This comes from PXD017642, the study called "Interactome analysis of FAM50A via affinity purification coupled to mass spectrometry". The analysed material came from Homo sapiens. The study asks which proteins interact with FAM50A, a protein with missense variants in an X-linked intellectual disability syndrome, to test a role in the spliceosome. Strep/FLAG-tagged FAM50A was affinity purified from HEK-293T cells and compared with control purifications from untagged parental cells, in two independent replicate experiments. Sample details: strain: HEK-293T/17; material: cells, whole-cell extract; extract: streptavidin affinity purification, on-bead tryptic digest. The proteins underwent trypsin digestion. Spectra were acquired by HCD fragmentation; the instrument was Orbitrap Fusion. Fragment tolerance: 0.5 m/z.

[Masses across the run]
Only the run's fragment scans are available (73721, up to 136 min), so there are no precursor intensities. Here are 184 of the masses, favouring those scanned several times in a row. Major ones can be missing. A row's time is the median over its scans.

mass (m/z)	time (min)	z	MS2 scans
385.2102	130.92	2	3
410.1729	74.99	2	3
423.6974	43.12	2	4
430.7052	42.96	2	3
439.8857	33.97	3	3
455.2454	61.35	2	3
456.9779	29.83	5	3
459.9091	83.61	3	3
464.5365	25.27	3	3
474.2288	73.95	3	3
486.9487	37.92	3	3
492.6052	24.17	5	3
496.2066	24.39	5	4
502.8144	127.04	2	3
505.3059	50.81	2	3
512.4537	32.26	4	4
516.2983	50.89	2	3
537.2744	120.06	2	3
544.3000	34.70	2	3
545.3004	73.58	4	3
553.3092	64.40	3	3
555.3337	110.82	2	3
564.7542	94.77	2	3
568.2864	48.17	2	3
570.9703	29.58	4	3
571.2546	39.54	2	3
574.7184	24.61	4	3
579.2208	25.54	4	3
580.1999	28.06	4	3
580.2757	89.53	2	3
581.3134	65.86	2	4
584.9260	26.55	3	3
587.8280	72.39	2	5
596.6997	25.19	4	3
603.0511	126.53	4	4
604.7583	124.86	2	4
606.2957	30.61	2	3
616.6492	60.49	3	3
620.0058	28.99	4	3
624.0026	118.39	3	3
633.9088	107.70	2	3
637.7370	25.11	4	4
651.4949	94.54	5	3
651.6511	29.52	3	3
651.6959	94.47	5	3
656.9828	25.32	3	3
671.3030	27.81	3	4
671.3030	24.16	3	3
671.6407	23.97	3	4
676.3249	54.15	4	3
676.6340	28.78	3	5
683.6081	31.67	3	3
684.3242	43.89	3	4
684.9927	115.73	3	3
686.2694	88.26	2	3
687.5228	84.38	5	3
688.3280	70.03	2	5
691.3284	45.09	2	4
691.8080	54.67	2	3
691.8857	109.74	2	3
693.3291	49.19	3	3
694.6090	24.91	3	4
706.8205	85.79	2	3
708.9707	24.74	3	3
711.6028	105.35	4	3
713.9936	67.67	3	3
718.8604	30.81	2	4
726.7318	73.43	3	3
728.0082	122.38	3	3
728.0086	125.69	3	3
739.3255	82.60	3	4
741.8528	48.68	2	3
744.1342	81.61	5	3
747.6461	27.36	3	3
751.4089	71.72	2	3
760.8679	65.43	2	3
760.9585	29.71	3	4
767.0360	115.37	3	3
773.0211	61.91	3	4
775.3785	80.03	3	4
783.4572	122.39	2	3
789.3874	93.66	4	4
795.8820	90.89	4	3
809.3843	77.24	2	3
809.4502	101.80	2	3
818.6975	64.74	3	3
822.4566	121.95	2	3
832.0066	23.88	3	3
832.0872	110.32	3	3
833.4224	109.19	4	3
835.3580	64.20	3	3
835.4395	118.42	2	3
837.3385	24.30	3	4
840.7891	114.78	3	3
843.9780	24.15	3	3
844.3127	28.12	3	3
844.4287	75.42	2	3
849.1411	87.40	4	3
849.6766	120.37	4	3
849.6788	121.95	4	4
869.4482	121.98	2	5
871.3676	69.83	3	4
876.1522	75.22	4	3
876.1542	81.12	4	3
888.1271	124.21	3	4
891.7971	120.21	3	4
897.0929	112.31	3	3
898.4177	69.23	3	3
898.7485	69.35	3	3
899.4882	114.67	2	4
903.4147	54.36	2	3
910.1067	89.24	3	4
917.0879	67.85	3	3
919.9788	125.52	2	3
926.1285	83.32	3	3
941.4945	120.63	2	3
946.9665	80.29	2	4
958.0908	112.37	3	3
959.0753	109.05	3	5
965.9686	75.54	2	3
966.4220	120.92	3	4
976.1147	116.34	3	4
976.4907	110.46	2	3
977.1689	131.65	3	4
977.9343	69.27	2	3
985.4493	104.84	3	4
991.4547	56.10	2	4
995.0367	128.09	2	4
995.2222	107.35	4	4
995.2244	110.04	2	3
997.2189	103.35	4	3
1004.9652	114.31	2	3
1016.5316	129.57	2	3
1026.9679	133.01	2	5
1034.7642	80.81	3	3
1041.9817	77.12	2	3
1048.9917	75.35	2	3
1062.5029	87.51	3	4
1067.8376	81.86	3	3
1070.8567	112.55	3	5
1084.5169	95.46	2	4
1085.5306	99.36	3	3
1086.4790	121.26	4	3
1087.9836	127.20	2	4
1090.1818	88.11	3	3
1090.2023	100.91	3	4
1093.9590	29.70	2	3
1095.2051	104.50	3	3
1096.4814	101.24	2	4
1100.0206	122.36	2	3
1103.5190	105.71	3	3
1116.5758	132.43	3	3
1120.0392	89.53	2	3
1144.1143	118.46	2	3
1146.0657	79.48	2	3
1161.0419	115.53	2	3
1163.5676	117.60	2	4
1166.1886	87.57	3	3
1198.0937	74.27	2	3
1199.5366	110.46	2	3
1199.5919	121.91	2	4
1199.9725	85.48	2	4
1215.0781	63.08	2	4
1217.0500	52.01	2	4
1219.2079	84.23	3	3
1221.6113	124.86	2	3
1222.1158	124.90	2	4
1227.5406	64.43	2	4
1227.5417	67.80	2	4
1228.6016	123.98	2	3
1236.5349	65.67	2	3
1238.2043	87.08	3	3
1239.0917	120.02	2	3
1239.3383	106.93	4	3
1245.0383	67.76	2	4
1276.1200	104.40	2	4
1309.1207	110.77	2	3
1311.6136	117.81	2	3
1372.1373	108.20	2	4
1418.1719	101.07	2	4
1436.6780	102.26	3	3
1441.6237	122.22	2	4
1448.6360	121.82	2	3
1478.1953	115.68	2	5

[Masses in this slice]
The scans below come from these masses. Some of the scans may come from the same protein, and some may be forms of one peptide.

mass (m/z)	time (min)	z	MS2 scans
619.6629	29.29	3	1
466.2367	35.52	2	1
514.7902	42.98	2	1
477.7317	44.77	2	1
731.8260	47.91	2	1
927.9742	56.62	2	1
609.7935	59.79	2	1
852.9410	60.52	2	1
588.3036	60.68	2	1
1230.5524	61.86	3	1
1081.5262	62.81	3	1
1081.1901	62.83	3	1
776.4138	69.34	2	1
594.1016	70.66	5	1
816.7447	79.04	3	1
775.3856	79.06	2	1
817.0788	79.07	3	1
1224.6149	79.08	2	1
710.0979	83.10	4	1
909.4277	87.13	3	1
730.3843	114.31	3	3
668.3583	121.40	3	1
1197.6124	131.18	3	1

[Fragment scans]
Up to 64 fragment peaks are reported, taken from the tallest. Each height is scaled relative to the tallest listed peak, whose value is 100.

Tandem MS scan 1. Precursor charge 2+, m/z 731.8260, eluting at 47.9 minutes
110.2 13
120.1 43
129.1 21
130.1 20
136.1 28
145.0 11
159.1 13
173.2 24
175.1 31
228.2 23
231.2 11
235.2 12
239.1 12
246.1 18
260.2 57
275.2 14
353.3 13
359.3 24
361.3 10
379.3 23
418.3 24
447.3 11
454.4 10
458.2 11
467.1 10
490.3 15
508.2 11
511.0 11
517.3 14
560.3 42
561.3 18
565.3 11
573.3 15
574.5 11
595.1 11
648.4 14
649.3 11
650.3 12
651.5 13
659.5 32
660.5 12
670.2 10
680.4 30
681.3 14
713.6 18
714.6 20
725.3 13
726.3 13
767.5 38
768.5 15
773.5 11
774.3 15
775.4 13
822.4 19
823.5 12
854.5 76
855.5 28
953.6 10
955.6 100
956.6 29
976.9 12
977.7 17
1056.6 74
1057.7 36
First choice: SGDFTTSSYVQDR
Estimated confidence: 99%
Source protein: E3 ubiquitin-protein ligase MARCHF7 (MARCHF7, Q9H992)
Peak labels:
y8 955.6
y7 854.5
y9 1056.6
b3 260.2
imm F 120.1
y6 767.5
y9 iso1 1057.7
y1 175.1
y5 680.4
y8 iso1 956.6
y7 iso1 855.5
imm Y 136.1
y3 418.3
a4 379.3
y6 iso1 768.5
b5-H2O 490.3
y4 517.3
y5 iso1 681.3
b5 508.2
b2 145.0

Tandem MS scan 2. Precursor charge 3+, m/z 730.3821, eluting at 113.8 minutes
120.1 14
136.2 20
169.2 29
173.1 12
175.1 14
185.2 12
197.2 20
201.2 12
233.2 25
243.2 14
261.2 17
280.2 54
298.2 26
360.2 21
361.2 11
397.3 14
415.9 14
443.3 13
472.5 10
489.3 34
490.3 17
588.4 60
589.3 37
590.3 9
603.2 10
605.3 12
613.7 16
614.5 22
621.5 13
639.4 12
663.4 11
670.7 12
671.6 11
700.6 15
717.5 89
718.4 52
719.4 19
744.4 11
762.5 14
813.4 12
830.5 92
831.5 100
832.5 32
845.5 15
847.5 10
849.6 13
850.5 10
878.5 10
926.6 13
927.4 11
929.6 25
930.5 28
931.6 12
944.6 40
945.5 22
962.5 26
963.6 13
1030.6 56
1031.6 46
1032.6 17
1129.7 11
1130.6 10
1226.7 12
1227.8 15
First choice: not identified

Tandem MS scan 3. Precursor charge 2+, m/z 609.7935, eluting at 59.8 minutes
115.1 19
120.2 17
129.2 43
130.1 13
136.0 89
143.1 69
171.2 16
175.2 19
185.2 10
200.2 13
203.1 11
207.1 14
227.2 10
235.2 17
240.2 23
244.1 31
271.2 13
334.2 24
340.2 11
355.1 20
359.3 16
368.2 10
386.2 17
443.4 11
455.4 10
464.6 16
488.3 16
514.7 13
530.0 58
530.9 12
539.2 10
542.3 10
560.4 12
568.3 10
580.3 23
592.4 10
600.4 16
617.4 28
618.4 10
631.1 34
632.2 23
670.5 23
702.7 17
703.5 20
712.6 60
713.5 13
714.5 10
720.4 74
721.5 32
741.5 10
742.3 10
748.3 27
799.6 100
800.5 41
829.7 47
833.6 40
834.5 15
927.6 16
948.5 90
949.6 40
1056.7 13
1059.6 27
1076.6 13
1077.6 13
First choice: AAQDLCEEALR
Estimated confidence: 90%
Source protein: Pre-mRNA-processing factor 6 (PRPF6, O94906)
Peak labels:
y8 948.5
y6 720.4
b2 143.1
y8 iso1 949.6
y7 833.6
y6 iso1 721.5
y5 617.4
y9-NH3 1059.6
a2 115.1
y1 175.2
b4 386.2
y4 488.3
y3 359.3
y7 iso1 834.5
y9 1076.6
b3 271.2
b4-H2O 368.2
y5 iso1 618.4

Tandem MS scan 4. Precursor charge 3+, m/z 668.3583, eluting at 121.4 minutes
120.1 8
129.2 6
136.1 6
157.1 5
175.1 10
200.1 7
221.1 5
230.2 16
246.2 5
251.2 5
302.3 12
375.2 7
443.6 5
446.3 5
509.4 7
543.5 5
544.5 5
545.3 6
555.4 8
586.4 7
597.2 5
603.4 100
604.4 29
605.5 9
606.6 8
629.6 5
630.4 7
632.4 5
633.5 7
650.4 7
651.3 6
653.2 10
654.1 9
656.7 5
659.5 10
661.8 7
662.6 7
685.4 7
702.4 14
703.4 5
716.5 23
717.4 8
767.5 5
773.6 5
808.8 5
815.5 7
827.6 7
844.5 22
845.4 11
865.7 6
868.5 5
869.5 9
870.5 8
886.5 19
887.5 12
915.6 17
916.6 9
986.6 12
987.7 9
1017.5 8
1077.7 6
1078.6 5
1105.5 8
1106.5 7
First choice: ALQQNFLAMAAQLPMSIR
Estimated confidence: 99%
Source protein: AT-rich interactive domain-containing protein 3A (ARID3A, Q99856)
Peak labels:
y5 603.4
y5 iso1 604.4
y6 716.5
y7 844.5
b8 886.5
y8 915.6
b6 702.4
y9 986.6
b8 iso1 887.5
y5++ 302.3
y7 iso1 845.4
y1 175.1
y8 iso1 916.6
y9 iso1 987.7
b8-NH3 869.5
y6 iso1 717.4
b9 1017.5
b5 555.4
imm F 120.1
y7-NH3 827.6
y3 375.2
b9++ 509.4
b7 815.5
b6-NH3 685.4
b6 iso1 703.4
b8-H2O 868.5

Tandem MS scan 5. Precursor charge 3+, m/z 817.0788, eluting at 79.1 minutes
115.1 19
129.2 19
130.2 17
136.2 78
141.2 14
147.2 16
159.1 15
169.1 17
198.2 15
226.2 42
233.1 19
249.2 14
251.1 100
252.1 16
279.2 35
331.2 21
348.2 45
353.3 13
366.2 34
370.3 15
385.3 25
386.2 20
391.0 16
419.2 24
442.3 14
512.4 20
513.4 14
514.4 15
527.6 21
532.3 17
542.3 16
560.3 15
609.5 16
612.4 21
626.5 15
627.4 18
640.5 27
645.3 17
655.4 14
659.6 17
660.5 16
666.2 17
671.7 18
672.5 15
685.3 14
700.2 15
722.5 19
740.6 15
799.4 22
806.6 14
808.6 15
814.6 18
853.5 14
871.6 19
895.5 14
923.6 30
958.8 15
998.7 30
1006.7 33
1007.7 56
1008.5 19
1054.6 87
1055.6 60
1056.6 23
First choice: QLQQQLSNTQPQPSTNIFGRY picked at isotope +1
Estimated confidence: 60%
Close rivals: QLQQQLSNTQPQPSTN[+0.9840]IFGRY (15%); QLQQQLSN[+0.9840]TQPQPSTNIFGRY (5%)
Source protein: Mediator of RNA polymerase II transcription subunit 12 (MED12, Q93074), if the peptide is right
Peak labels (first sequence):
y9 1054.6
imm Y 136.2
y9 iso1 1055.6
b8-NH3 923.6
y11++ 640.5
y6++ 385.3
y4 542.3
b3 or b6++ 370.3
y3++ 198.2
b5 626.5
y5 655.4
y7-NH3 853.5
b3-NH3 353.3

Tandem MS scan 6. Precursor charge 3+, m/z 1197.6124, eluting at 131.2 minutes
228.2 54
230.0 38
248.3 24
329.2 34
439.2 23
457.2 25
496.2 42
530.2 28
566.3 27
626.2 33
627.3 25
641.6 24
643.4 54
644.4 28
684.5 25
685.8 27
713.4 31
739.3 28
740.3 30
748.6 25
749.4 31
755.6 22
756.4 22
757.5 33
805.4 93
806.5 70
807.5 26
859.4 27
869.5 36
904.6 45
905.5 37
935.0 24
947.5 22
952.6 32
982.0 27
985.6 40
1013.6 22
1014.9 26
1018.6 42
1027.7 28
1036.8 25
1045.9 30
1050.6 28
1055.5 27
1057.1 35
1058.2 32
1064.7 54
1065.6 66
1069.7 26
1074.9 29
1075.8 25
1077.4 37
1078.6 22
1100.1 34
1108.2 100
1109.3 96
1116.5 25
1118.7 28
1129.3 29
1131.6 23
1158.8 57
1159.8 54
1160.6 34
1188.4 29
First choice: ASLGQASIQNGKDSLTM[+15.9949]PGSRASTASASAAVSAARPR picked at isotope +2
Estimated confidence: 45%
Close rivals: ASLGQASIQNGKDSLTMP[+15.9949]GSRASTASASAAVSAARPR picked at isotope +2 (35%)
Source protein: Serine/threonine-protein kinase MARK2 (MARK2, Q7KZI7)
Peak labels (first sequence):
y10 985.6
b4 329.2
b10-H2O 952.6
b24++ 1188.4
b11 1027.7
y18++ 859.4
b5 457.2
y23++ 1116.5
b5-H2O 439.2
y7 756.4

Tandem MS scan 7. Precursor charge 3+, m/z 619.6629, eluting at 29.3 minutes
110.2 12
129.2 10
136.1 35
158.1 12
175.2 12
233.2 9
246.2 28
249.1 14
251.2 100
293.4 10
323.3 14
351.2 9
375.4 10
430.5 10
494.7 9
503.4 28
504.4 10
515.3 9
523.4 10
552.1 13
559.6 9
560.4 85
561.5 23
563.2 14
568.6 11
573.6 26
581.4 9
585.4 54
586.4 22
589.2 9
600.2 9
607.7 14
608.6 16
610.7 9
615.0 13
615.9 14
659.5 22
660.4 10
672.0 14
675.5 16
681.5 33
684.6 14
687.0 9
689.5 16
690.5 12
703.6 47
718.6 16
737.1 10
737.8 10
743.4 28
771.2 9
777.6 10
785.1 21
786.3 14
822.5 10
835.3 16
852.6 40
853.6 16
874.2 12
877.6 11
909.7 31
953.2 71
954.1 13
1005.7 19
First choice: TSVYR[+14.0157]QQQPAVPQGQR
Estimated confidence: 80%
Source protein: Mediator of RNA polymerase II transcription subunit 12 (MED12, Q93074), if the peptide is right
Peak labels:
y5 585.4
y8 852.6
imm Y 136.1
b8++ 503.4
y5 iso1 586.4
b8 1005.7
y14++ 835.3
y8 iso1 853.6
y6 684.6
b9++ 552.1
y1 175.2
b7 877.6
b6++ 375.4
y5++ 293.4

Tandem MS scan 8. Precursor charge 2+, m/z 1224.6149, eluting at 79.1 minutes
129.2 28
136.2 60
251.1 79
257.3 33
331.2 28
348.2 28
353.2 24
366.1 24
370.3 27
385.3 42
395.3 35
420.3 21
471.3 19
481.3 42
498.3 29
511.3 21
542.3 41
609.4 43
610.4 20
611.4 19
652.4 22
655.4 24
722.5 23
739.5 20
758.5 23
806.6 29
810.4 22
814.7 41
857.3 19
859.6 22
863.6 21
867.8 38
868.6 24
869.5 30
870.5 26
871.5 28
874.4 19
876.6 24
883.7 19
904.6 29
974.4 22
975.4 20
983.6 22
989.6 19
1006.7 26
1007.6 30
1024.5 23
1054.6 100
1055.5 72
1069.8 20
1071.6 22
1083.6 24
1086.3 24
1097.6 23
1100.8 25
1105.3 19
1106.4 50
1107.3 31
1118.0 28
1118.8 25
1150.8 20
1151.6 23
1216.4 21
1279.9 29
First choice: QLQQQLSNTQPQPSTNIFGRY
Estimated confidence: 90%
Source protein: Mediator of RNA polymerase II transcription subunit 12 (MED12, Q93074)
Peak labels:
y9 1054.6
y9 iso1 1055.5
imm Y 136.2
b5-NH3 609.4
b4-NH3 481.3
y4 542.3
y3 395.3
b4 498.3
y11 1279.9
b3 370.3
y5 655.4
b3-NH3 353.2
b6-NH3 722.5
b9-NH3 1024.5
b6 739.5
b5-NH3 iso1 610.4

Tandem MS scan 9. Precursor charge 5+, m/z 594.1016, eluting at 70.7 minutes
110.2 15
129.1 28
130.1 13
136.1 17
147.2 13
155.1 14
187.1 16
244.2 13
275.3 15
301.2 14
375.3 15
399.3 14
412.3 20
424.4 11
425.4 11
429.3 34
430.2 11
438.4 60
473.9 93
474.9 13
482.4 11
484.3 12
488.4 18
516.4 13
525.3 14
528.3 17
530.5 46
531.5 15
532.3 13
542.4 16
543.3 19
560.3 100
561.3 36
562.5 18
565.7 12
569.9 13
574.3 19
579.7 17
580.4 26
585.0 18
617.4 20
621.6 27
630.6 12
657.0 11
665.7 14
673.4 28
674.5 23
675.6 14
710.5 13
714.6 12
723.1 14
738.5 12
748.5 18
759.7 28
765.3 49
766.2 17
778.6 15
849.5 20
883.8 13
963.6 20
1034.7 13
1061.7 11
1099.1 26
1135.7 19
First choice: KDGQMLPGEDEPLHALVTANTMENVKK picked at isotope +1
Estimated confidence: 85%
Source protein: Splicing factor 1 (SF1, Q15637)
Peak labels:
b5 560.3
y13+++ 473.9
y21+++ 765.3
b5 iso1 561.3
b4 429.3
b6 673.4
y8 963.6
y5 617.4
y7 849.5
b4-NH3 412.3
b5-NH3 543.3
y10 1135.7
y6 748.5
y4 488.4
y2 275.3
y14++ 778.6
imm H 110.2
b3 301.2
y9 1034.7
y1 147.2
b2 244.2
y7++ 425.4
y8++ 482.4
b4 iso1 430.2

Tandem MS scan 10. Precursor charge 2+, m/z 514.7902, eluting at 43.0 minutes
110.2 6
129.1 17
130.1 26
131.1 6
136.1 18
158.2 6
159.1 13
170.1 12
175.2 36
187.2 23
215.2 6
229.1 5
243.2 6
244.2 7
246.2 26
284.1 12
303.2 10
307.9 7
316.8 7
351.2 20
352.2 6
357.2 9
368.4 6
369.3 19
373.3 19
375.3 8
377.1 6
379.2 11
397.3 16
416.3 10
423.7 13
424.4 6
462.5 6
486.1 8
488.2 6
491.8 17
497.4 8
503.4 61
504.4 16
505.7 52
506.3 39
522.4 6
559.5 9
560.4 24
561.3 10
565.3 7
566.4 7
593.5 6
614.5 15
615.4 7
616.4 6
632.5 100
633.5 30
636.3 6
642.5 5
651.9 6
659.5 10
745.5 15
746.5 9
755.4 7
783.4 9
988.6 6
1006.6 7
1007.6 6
First choice: [-17.0265]-QATIESLKR
Estimated confidence: 99%
Source protein: Transcription elongation factor A N-terminal and central domain-containing protein 2 (TCEANC2, Q96MN5)
Peak labels:
y5 632.5
y4 503.4
prec-H2O++ 505.7
y1 175.2
y5 iso1 633.5
y6++ 373.3
a4 369.3
b4 397.3
y4 iso1 504.4
y5-H2O 614.5
y6 745.5
y7++ 423.7
b3 284.1
b4-H2O 379.2
y3 416.3
y2 303.2
y5++ 316.8
y1-NH3 158.2

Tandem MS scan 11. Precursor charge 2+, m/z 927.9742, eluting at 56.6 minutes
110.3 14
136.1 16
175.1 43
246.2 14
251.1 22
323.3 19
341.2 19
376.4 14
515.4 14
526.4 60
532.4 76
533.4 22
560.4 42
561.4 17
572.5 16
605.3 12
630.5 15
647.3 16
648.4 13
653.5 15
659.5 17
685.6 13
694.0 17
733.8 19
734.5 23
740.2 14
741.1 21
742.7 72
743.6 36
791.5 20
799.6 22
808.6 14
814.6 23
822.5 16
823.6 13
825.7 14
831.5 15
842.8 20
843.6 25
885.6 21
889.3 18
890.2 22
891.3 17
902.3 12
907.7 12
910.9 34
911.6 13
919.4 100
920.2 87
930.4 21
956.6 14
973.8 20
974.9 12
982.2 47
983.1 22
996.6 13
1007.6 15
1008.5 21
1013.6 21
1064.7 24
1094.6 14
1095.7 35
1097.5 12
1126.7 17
First choice: GLSNPNELQAAIDSNRR
Estimated confidence: 99%
Source protein: AT-rich interactive domain-containing protein 3A (ARID3A, Q99856)
Peak labels:
prec-H2O++ 919.4
y4 532.4
y13++ 742.7
y1 175.1
b11 1095.7
y4 iso1 533.4
y14++ 799.6
y9-NH3 1013.6
y12++ 694.0
y10++ 572.5
y5 647.3
b10-NH3 1007.6
y7 831.5
y4-NH3 515.4
b8 825.7

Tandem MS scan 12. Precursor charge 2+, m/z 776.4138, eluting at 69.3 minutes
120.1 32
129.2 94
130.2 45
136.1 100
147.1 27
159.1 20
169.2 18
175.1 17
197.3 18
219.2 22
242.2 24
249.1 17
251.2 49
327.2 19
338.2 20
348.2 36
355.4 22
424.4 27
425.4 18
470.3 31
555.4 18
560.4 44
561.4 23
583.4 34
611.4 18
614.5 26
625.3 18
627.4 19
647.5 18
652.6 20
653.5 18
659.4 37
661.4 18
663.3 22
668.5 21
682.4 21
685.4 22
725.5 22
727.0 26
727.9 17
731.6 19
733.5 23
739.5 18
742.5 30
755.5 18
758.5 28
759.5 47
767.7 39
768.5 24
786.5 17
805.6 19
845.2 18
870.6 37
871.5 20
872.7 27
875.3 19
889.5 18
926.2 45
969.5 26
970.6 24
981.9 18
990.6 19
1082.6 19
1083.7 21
First choice: KLLDLVQQSCNYK
Estimated confidence: 90%
Source protein: NHP2-like protein 1 (SNU13, P55769)
Peak labels:
imm Y 136.1
y1-H2O 129.2
prec-H2O++ 767.7
y7 870.6
b5 583.4
b4 470.3
y6 742.5
y3 424.4
y1 147.1
y8 969.5
y5 614.5
b2 242.2
b3 355.4
b6 682.4
y7 iso1 871.5
a3 327.2
y9 1082.6
a5 555.4

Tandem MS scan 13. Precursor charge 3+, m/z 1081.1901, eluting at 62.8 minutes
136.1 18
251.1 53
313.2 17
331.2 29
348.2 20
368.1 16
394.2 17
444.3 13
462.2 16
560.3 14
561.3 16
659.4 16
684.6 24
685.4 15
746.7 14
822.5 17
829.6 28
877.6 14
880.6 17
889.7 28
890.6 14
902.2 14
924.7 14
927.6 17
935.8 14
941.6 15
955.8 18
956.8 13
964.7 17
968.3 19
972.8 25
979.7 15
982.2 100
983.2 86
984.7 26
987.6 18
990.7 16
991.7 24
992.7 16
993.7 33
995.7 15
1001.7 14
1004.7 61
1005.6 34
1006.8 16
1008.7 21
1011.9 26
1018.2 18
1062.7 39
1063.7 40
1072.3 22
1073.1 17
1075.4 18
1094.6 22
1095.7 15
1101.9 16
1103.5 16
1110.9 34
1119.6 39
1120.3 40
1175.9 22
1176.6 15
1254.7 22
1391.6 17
First choice: ENSMSTLQLNTSSTN[+0.9840]HQLPSEHQTILSSR
Estimated confidence: 40%
Close rivals: ENSMSTLQLNTSSTNHQ[+0.9840]LPSEHQTILSSR (15%)
Source protein: E3 ubiquitin-protein ligase MARCHF7 (MARCHF7, Q9H992), if the peptide is right
Peak labels (first sequence):
b9 1004.7
y20++ 1119.6
y19++ 1062.7
b9 iso1 1005.6
b3 331.2
y12++ 684.6
y11 1254.7
prec-H2O+++ 1075.4
b9-NH3 987.6
b3-H2O 313.2
y25+++ or b25+++ 927.6
y6-NH3 659.4
b4 or y4 462.2
y21++ 1176.6
y8 941.6
y4-H2O or b4-H2O 444.3

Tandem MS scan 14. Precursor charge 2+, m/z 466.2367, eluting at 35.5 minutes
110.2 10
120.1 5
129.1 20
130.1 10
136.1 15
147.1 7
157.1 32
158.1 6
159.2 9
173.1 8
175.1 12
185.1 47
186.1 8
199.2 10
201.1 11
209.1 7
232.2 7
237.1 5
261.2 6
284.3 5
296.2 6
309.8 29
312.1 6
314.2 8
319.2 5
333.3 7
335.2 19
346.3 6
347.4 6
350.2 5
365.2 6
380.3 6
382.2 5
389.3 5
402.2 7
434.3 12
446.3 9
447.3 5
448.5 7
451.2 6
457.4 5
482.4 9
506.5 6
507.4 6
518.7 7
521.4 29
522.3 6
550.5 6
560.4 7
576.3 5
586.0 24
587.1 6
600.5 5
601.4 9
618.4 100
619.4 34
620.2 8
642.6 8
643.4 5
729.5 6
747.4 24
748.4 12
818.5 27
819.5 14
First choice: IAEPSVCGR
Estimated confidence: 90%
Source protein: DNA replication licensing factor MCM4 (MCM4, P33991)
Peak labels:
y6 618.4
b2 185.1
y6 iso1 619.4
a2 or y1-H2O 157.1
y5 521.4
y6++ 309.8
y8 818.5
y7 747.4
y3 335.2
y8 iso1 819.5
y4 434.3
y1 175.1
y7 iso1 748.4
y6-NH3 601.4
b3 314.2
y2 232.2
y5++ 261.2
b3-H2O 296.2
y5 iso1 522.3
prec-H2O++ 457.4

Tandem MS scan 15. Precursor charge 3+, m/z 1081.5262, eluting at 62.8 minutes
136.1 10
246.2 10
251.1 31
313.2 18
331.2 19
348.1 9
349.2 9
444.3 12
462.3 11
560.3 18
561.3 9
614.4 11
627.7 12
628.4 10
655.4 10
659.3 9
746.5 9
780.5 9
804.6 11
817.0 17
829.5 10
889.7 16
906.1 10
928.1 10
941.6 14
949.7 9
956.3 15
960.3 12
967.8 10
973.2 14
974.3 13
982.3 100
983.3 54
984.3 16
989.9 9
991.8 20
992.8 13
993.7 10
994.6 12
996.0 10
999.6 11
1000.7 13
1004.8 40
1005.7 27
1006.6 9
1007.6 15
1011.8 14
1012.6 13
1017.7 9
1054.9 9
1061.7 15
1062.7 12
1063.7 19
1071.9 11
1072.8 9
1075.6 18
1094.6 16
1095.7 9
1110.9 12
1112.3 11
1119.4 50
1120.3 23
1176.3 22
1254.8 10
First choice: ENSMSTLQLNTSSTNHQLPSEHQTILSSR picked at isotope +2
Estimated confidence: 65%
Close rivals: ENSMSTLQLNTSSTN[+0.9840]HQLPSEHQTILSSR picked at isotope +1 (15%); ENSMSTLQLN[+0.9840]TSSTNHQLPSEHQTILSSR picked at isotope +1 (5%)
Source protein: E3 ubiquitin-protein ligase MARCHF7 (MARCHF7, Q9H992)
Peak labels (first sequence):
y20++ 1119.4
b9 1004.8
b9 iso1 1005.7
b3 331.2
b3-H2O 313.2
y14++ 817.0
b24+++ 889.7
y18++ 1011.8
y8 941.6
y4-H2O or b4-H2O 444.3
y4 or b4 462.3
y7 804.6
y11 1254.8
y3 349.2
b7-NH3 or y20+++ 746.5

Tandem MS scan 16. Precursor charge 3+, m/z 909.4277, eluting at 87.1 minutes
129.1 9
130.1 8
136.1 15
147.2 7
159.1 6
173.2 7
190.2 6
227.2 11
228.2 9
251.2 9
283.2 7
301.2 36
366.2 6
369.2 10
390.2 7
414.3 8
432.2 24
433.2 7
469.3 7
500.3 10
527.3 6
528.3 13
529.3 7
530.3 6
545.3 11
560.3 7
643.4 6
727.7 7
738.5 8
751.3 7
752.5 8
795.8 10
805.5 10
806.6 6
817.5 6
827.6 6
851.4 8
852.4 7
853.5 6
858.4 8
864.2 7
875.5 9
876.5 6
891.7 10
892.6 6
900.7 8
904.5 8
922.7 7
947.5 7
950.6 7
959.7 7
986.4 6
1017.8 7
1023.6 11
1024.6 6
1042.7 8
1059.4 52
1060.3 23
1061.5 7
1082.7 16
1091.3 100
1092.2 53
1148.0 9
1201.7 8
First choice: DGQMLPGEDEPLHALVTANTM[+15.9949]ENVK picked at isotope +1
Estimated confidence: 30%
Close rivals: DGQMLPGEDEPLHALVTANTM[+15.9949]EN[+0.9840]VK (30%); DGQMLPGEDEPLHALVTAN[+0.9840]TM[+15.9949]ENVK (10%)
Source protein: Splicing factor 1 (SF1, Q15637), if the peptide is right
Peak labels (first sequence):
y20++ 1091.3
b3 301.2
b4 432.2
b5-NH3 528.3
b5 545.3
y9 1023.6
y6++ 369.2
y21++ 1148.0
y1-H2O 129.1
y19++ 1042.7
y8-H2O 904.5
y7 851.4
b4-H2O 414.3
b4 iso1 433.2
b3-H2O 283.2
y1 147.2
b2 173.2
y8 922.7
b5-H2O 527.3
y9 iso1 1024.6
y15++ 827.6

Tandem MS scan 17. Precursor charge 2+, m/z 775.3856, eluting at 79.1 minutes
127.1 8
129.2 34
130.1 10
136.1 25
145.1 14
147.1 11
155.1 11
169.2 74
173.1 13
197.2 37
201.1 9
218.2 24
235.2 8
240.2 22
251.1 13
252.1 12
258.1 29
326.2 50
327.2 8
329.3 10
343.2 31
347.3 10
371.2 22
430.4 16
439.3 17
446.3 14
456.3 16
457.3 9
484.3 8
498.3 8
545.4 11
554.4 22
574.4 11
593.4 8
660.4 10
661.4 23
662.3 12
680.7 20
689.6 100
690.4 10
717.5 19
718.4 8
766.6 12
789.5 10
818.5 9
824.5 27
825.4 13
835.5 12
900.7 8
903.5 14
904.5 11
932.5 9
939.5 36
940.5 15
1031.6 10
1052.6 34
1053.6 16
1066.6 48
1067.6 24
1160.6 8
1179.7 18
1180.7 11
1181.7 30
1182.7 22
First choice: GPCIIYNEDN[+0.9840]GIIK
Estimated confidence: 90%
Source protein: Large ribosomal subunit protein uL4 (RPL4, P36578)
Peak labels:
y12-H2O++ 689.6
y9 1066.6
y1-H2O 129.2
a4 343.2
b3 258.1
imm Y 136.1
y9 iso1 1067.6
b4 371.2
b3-H2O 240.2
y10 1179.7
y4 430.4
a5 456.3
y8 903.5
prec-H2O++ 766.6
y5 545.4
y10 iso1 1180.7
y1 147.1
b2 155.1
y7 789.5
y6 660.4
a2 127.1
b5 484.3
b11-NH3 1160.6

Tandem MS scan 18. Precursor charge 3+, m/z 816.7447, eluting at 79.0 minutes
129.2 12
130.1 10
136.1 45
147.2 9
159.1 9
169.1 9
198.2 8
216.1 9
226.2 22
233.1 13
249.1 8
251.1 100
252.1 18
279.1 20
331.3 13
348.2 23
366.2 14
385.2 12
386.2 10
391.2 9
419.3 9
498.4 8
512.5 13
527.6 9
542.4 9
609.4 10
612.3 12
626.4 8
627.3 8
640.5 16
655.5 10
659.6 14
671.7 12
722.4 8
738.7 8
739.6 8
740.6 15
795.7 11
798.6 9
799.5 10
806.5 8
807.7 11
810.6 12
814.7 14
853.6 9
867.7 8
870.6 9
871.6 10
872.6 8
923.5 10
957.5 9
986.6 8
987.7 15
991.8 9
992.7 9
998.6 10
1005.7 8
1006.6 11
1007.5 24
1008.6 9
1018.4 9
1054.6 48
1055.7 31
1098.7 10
Same neutral mass as scan 8, in a different charge state and at about the same time. The peaks in common include that scan's b4, b6, y4, y5 and y9.
First choice: QLQQQLSNTQPQPSTNIFGRY
Estimated confidence: 99%
Source protein: Mediator of RNA polymerase II transcription subunit 12 (MED12, Q93074)
Peak labels:
y9 1054.6
imm Y 136.1
y9 iso1 1055.7
y11++ 640.5
y6++ 385.2
b8-NH3 923.5
y5 655.5
b5-NH3 609.4
y7 870.6
y4 542.4
y8 957.5
b5 626.4
b4 498.4
b6 739.6
y3++ 198.2
b6-NH3 722.4

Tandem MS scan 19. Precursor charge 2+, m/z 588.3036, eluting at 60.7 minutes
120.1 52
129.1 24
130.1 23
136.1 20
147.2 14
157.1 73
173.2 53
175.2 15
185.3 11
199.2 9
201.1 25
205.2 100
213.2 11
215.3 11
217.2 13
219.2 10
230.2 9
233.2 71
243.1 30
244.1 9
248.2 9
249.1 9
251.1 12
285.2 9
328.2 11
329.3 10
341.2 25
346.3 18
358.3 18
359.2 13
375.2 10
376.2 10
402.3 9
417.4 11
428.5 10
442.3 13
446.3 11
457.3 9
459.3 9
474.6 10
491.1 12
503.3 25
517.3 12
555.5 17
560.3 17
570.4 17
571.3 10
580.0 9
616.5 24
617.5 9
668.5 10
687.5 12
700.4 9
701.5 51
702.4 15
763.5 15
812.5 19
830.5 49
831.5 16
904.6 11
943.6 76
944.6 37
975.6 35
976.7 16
First choice: TMLELPDQTK
Estimated confidence: 99%
Source protein: Transcription elongation factor A N-terminal and central domain-containing protein 2 (TCEANC2, Q96MN5)
Peak labels:
a2 205.2
y8 943.6
b2 233.2
y6 701.5
y7 830.5
y8 iso1 944.6
y7-H2O 812.5
y3-H2O 358.3
b3 346.3
b5-H2O or y5-H2O 570.4
y7 iso1 831.5
y6 iso1 702.4
y1 147.2
b3-H2O 328.2
y3 376.2
y2 248.2
b4-H2O 457.3
y2-H2O 230.2

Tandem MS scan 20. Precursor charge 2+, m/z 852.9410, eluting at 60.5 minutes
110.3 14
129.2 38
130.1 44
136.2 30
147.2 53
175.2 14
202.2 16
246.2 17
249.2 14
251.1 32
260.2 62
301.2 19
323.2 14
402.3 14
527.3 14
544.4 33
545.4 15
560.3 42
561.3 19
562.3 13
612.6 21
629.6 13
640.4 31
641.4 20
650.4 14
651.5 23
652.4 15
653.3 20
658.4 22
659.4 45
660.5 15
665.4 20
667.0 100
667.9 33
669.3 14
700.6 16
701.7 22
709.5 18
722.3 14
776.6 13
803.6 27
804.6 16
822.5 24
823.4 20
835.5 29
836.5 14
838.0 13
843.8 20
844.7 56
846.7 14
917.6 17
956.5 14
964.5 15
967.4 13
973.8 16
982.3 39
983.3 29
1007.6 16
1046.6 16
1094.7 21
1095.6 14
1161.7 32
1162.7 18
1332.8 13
First choice: RGPCIIYNEDNGIIK
Estimated confidence: 90%
Source protein: Large ribosomal subunit protein uL4 (RPL4, P36578)
Peak labels:
b12++ 667.0
y2 260.2
y1 147.2
y6 659.4
y1-NH3 130.1
a1 129.2
y5 544.4
b10 1161.7
b6 640.4
imm Y 136.2
b7 803.6
b10 iso1 1162.7
b8 917.6
b7 iso1 804.6
b9 1046.6
y6 iso1 660.5
y5 iso1 545.4
b7++ 402.3
b5 527.3

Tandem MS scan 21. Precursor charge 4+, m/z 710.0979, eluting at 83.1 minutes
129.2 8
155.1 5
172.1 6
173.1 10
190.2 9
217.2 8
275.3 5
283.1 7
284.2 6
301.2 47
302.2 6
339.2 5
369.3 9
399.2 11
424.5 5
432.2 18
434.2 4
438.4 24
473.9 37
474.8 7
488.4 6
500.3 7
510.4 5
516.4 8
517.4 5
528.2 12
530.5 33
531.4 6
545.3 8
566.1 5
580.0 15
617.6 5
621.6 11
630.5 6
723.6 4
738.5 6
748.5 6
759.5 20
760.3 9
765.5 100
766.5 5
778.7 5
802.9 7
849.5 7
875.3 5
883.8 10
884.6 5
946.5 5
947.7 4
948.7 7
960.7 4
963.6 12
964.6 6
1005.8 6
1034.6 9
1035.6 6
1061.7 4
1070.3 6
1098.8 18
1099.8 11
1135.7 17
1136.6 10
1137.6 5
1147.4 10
First choice: DGQMLPGEDEPLHALVTANTMENVKK
Estimated confidence: 99%
Source protein: Splicing factor 1 (SF1, Q15637)
Peak labels:
y21+++ 765.5
b3 301.2
y13+++ 473.9
b4 432.2
y20++ 1098.8
y10 1135.7
y8 963.6
b5-NH3 528.2
y10 iso1 1136.6
y21++ 1147.4
b2 173.1
y9 1034.6
y1-H2O 129.2
b5 545.3
b3-H2O 283.1
y7 849.5
y6 748.5
y8 iso1 964.6
y4 488.4
y9 iso1 1035.6
b2-H2O 155.1
y2 275.3
y8-NH3 946.5

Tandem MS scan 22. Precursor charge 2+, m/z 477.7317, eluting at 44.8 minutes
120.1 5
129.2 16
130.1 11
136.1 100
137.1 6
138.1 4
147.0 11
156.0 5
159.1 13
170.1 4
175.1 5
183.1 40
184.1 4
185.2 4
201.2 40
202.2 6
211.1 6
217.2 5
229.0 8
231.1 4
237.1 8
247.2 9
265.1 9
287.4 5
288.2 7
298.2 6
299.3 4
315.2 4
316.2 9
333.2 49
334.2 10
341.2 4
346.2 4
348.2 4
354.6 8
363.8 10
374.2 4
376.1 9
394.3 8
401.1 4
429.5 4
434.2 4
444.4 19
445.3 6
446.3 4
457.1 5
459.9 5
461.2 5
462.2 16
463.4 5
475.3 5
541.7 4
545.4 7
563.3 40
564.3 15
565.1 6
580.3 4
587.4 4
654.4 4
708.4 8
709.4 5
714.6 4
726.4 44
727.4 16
First choice: EVYTEWK
Estimated confidence: 99%
Source protein: Transcription elongation factor A N-terminal and central domain-containing protein 2 (TCEANC2, Q96MN5)
Peak labels:
imm Y 136.1
y2 333.2
y5 726.4
a2 201.2
y4 563.3
y1-H2O 129.2
y5 iso1 727.4
y3 462.2
y4 iso1 564.3
imm W 159.1
y1 147.0
y5++ 363.8
y2-NH3 316.2
b2 229.0
y5-H2O++ 354.6
y4-H2O 545.4
b2-H2O 211.1
b4-H2O 475.3
y3 iso1 463.4
b3-H2O 374.2
y2-H2O 315.2

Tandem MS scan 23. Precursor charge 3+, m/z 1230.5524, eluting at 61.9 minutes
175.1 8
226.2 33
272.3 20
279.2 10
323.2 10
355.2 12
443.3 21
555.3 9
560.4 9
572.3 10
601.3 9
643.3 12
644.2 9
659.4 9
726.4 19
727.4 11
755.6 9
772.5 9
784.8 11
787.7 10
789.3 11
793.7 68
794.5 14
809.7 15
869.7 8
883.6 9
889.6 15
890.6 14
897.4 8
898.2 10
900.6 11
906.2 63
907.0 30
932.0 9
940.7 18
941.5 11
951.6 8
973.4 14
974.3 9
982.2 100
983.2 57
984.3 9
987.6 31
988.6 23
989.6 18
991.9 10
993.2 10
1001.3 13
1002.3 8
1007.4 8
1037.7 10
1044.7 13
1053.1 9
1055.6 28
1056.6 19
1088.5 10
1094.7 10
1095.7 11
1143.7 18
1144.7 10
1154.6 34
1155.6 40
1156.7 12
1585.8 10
First choice: AEEDRPLEDVPQEAEGNPQPSEEGVSQEAEGNPR
Estimated confidence: 99%
Source protein: Transcription elongation factor A protein-like 8 (TCEAL8, Q8IYN2)
Peak labels:
y15++ 793.7
y17++ 906.2
y22++ 1155.6
b10 1154.6
y9 987.6
b9 1055.6
y9 iso1 988.6
y4 443.3
y2 272.3
b9 iso1 1056.6
b17++ 940.7
y11 1143.7
y6 643.3
y8 900.6
y11 iso1 1144.7
y5 572.3
y15 1585.8
y19++ 991.9
y7 772.5
b19++ 1053.1
b5 601.3
y5-NH3 555.3
b16++ 883.6
y1 175.1

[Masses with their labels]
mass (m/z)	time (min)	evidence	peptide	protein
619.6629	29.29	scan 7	TSVYR[+14.0157]QQQPAVPQGQR (uncertain)	MED12, if the peptide is right
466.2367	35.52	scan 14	IAEPSVCGR	MCM4
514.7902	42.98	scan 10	[-17.0265]-QATIESLKR	TCEANC2
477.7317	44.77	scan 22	EVYTEWK	TCEANC2
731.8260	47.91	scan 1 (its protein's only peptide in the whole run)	SGDFTTSSYVQDR	MARCHF7 (rests on one peptide)
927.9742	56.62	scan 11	GLSNPNELQAAIDSNRR	ARID3A
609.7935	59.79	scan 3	AAQDLCEEALR	PRPF6
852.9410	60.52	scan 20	RGPCIIYNEDNGIIK	RPL4
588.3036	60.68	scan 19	TMLELPDQTK	TCEANC2
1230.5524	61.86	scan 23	AEEDRPLEDVPQEAEGNPQPSEEGVSQEAEGNPR	TCEAL8
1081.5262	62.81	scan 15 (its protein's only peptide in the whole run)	ENSMSTLQLNTSSTNHQLPSEHQTILSSR picked at isotope +2 (uncertain)	MARCHF7 (rests on one peptide)
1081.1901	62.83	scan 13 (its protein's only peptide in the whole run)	ENSMSTLQLNTSSTN[+0.9840]HQLPSEHQTILSSR (only a guess)	MARCHF7, if the peptide is right (rests on one peptide)
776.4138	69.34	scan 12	KLLDLVQQSCNYK	SNU13
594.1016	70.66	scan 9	KDGQMLPGEDEPLHALVTANTMENVKK picked at isotope +1	SF1
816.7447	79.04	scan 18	QLQQQLSNTQPQPSTNIFGRY	MED12
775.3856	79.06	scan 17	GPCIIYNEDN[+0.9840]GIIK	RPL4
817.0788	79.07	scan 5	QLQQQLSNTQPQPSTNIFGRY picked at isotope +1 (uncertain)	MED12, if the peptide is right
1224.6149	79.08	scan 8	QLQQQLSNTQPQPSTNIFGRY	MED12
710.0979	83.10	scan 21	DGQMLPGEDEPLHALVTANTMENVKK	SF1
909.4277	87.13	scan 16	DGQMLPGEDEPLHALVTANTM[+15.9949]ENVK picked at isotope +1 (only a guess)	SF1, if the peptide is right
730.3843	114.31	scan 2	unknown	-
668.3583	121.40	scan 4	ALQQNFLAMAAQLPMSIR	ARID3A
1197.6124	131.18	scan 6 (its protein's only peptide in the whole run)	ASLGQASIQNGKDSLTM[+15.9949]PGSRASTASASAAVSAARPR picked at isotope +2 (site uncertain)	MARK2 (rests on one peptide)

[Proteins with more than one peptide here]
- Scans 1 and 15: 2 peptides of E3 ubiquitin-protein ligase MARCHF7 (MARCHF7, Q9H992). These scans cover residues 164-176 and 188-216 of its 704 residues. Scan 13 may belong here too.
- Scans 4 and 11: 2 peptides of AT-rich interactive domain-containing protein 3A (ARID3A, Q99856). These scans cover residues 331-347 and 477-494 of its 593 residues.
- Scans 9 and 21: 2 peptides of Splicing factor 1 (SF1, Q15637). These scans cover residues 191-217 of its 639 residues. Scan 16 may belong here too.
- Scans 10, 19 and 22: 3 peptides of Transcription elongation factor A N-terminal and central domain-containing protein 2 (TCEANC2, Q96MN5). These scans cover residues 27-35, 47-56 and 102-108 of its 208 residues.
- Scans 17 and 20: 2 peptides of Large ribosomal subunit protein uL4 (RPL4, P36578). These scans cover residues 205-219 of its 427 residues.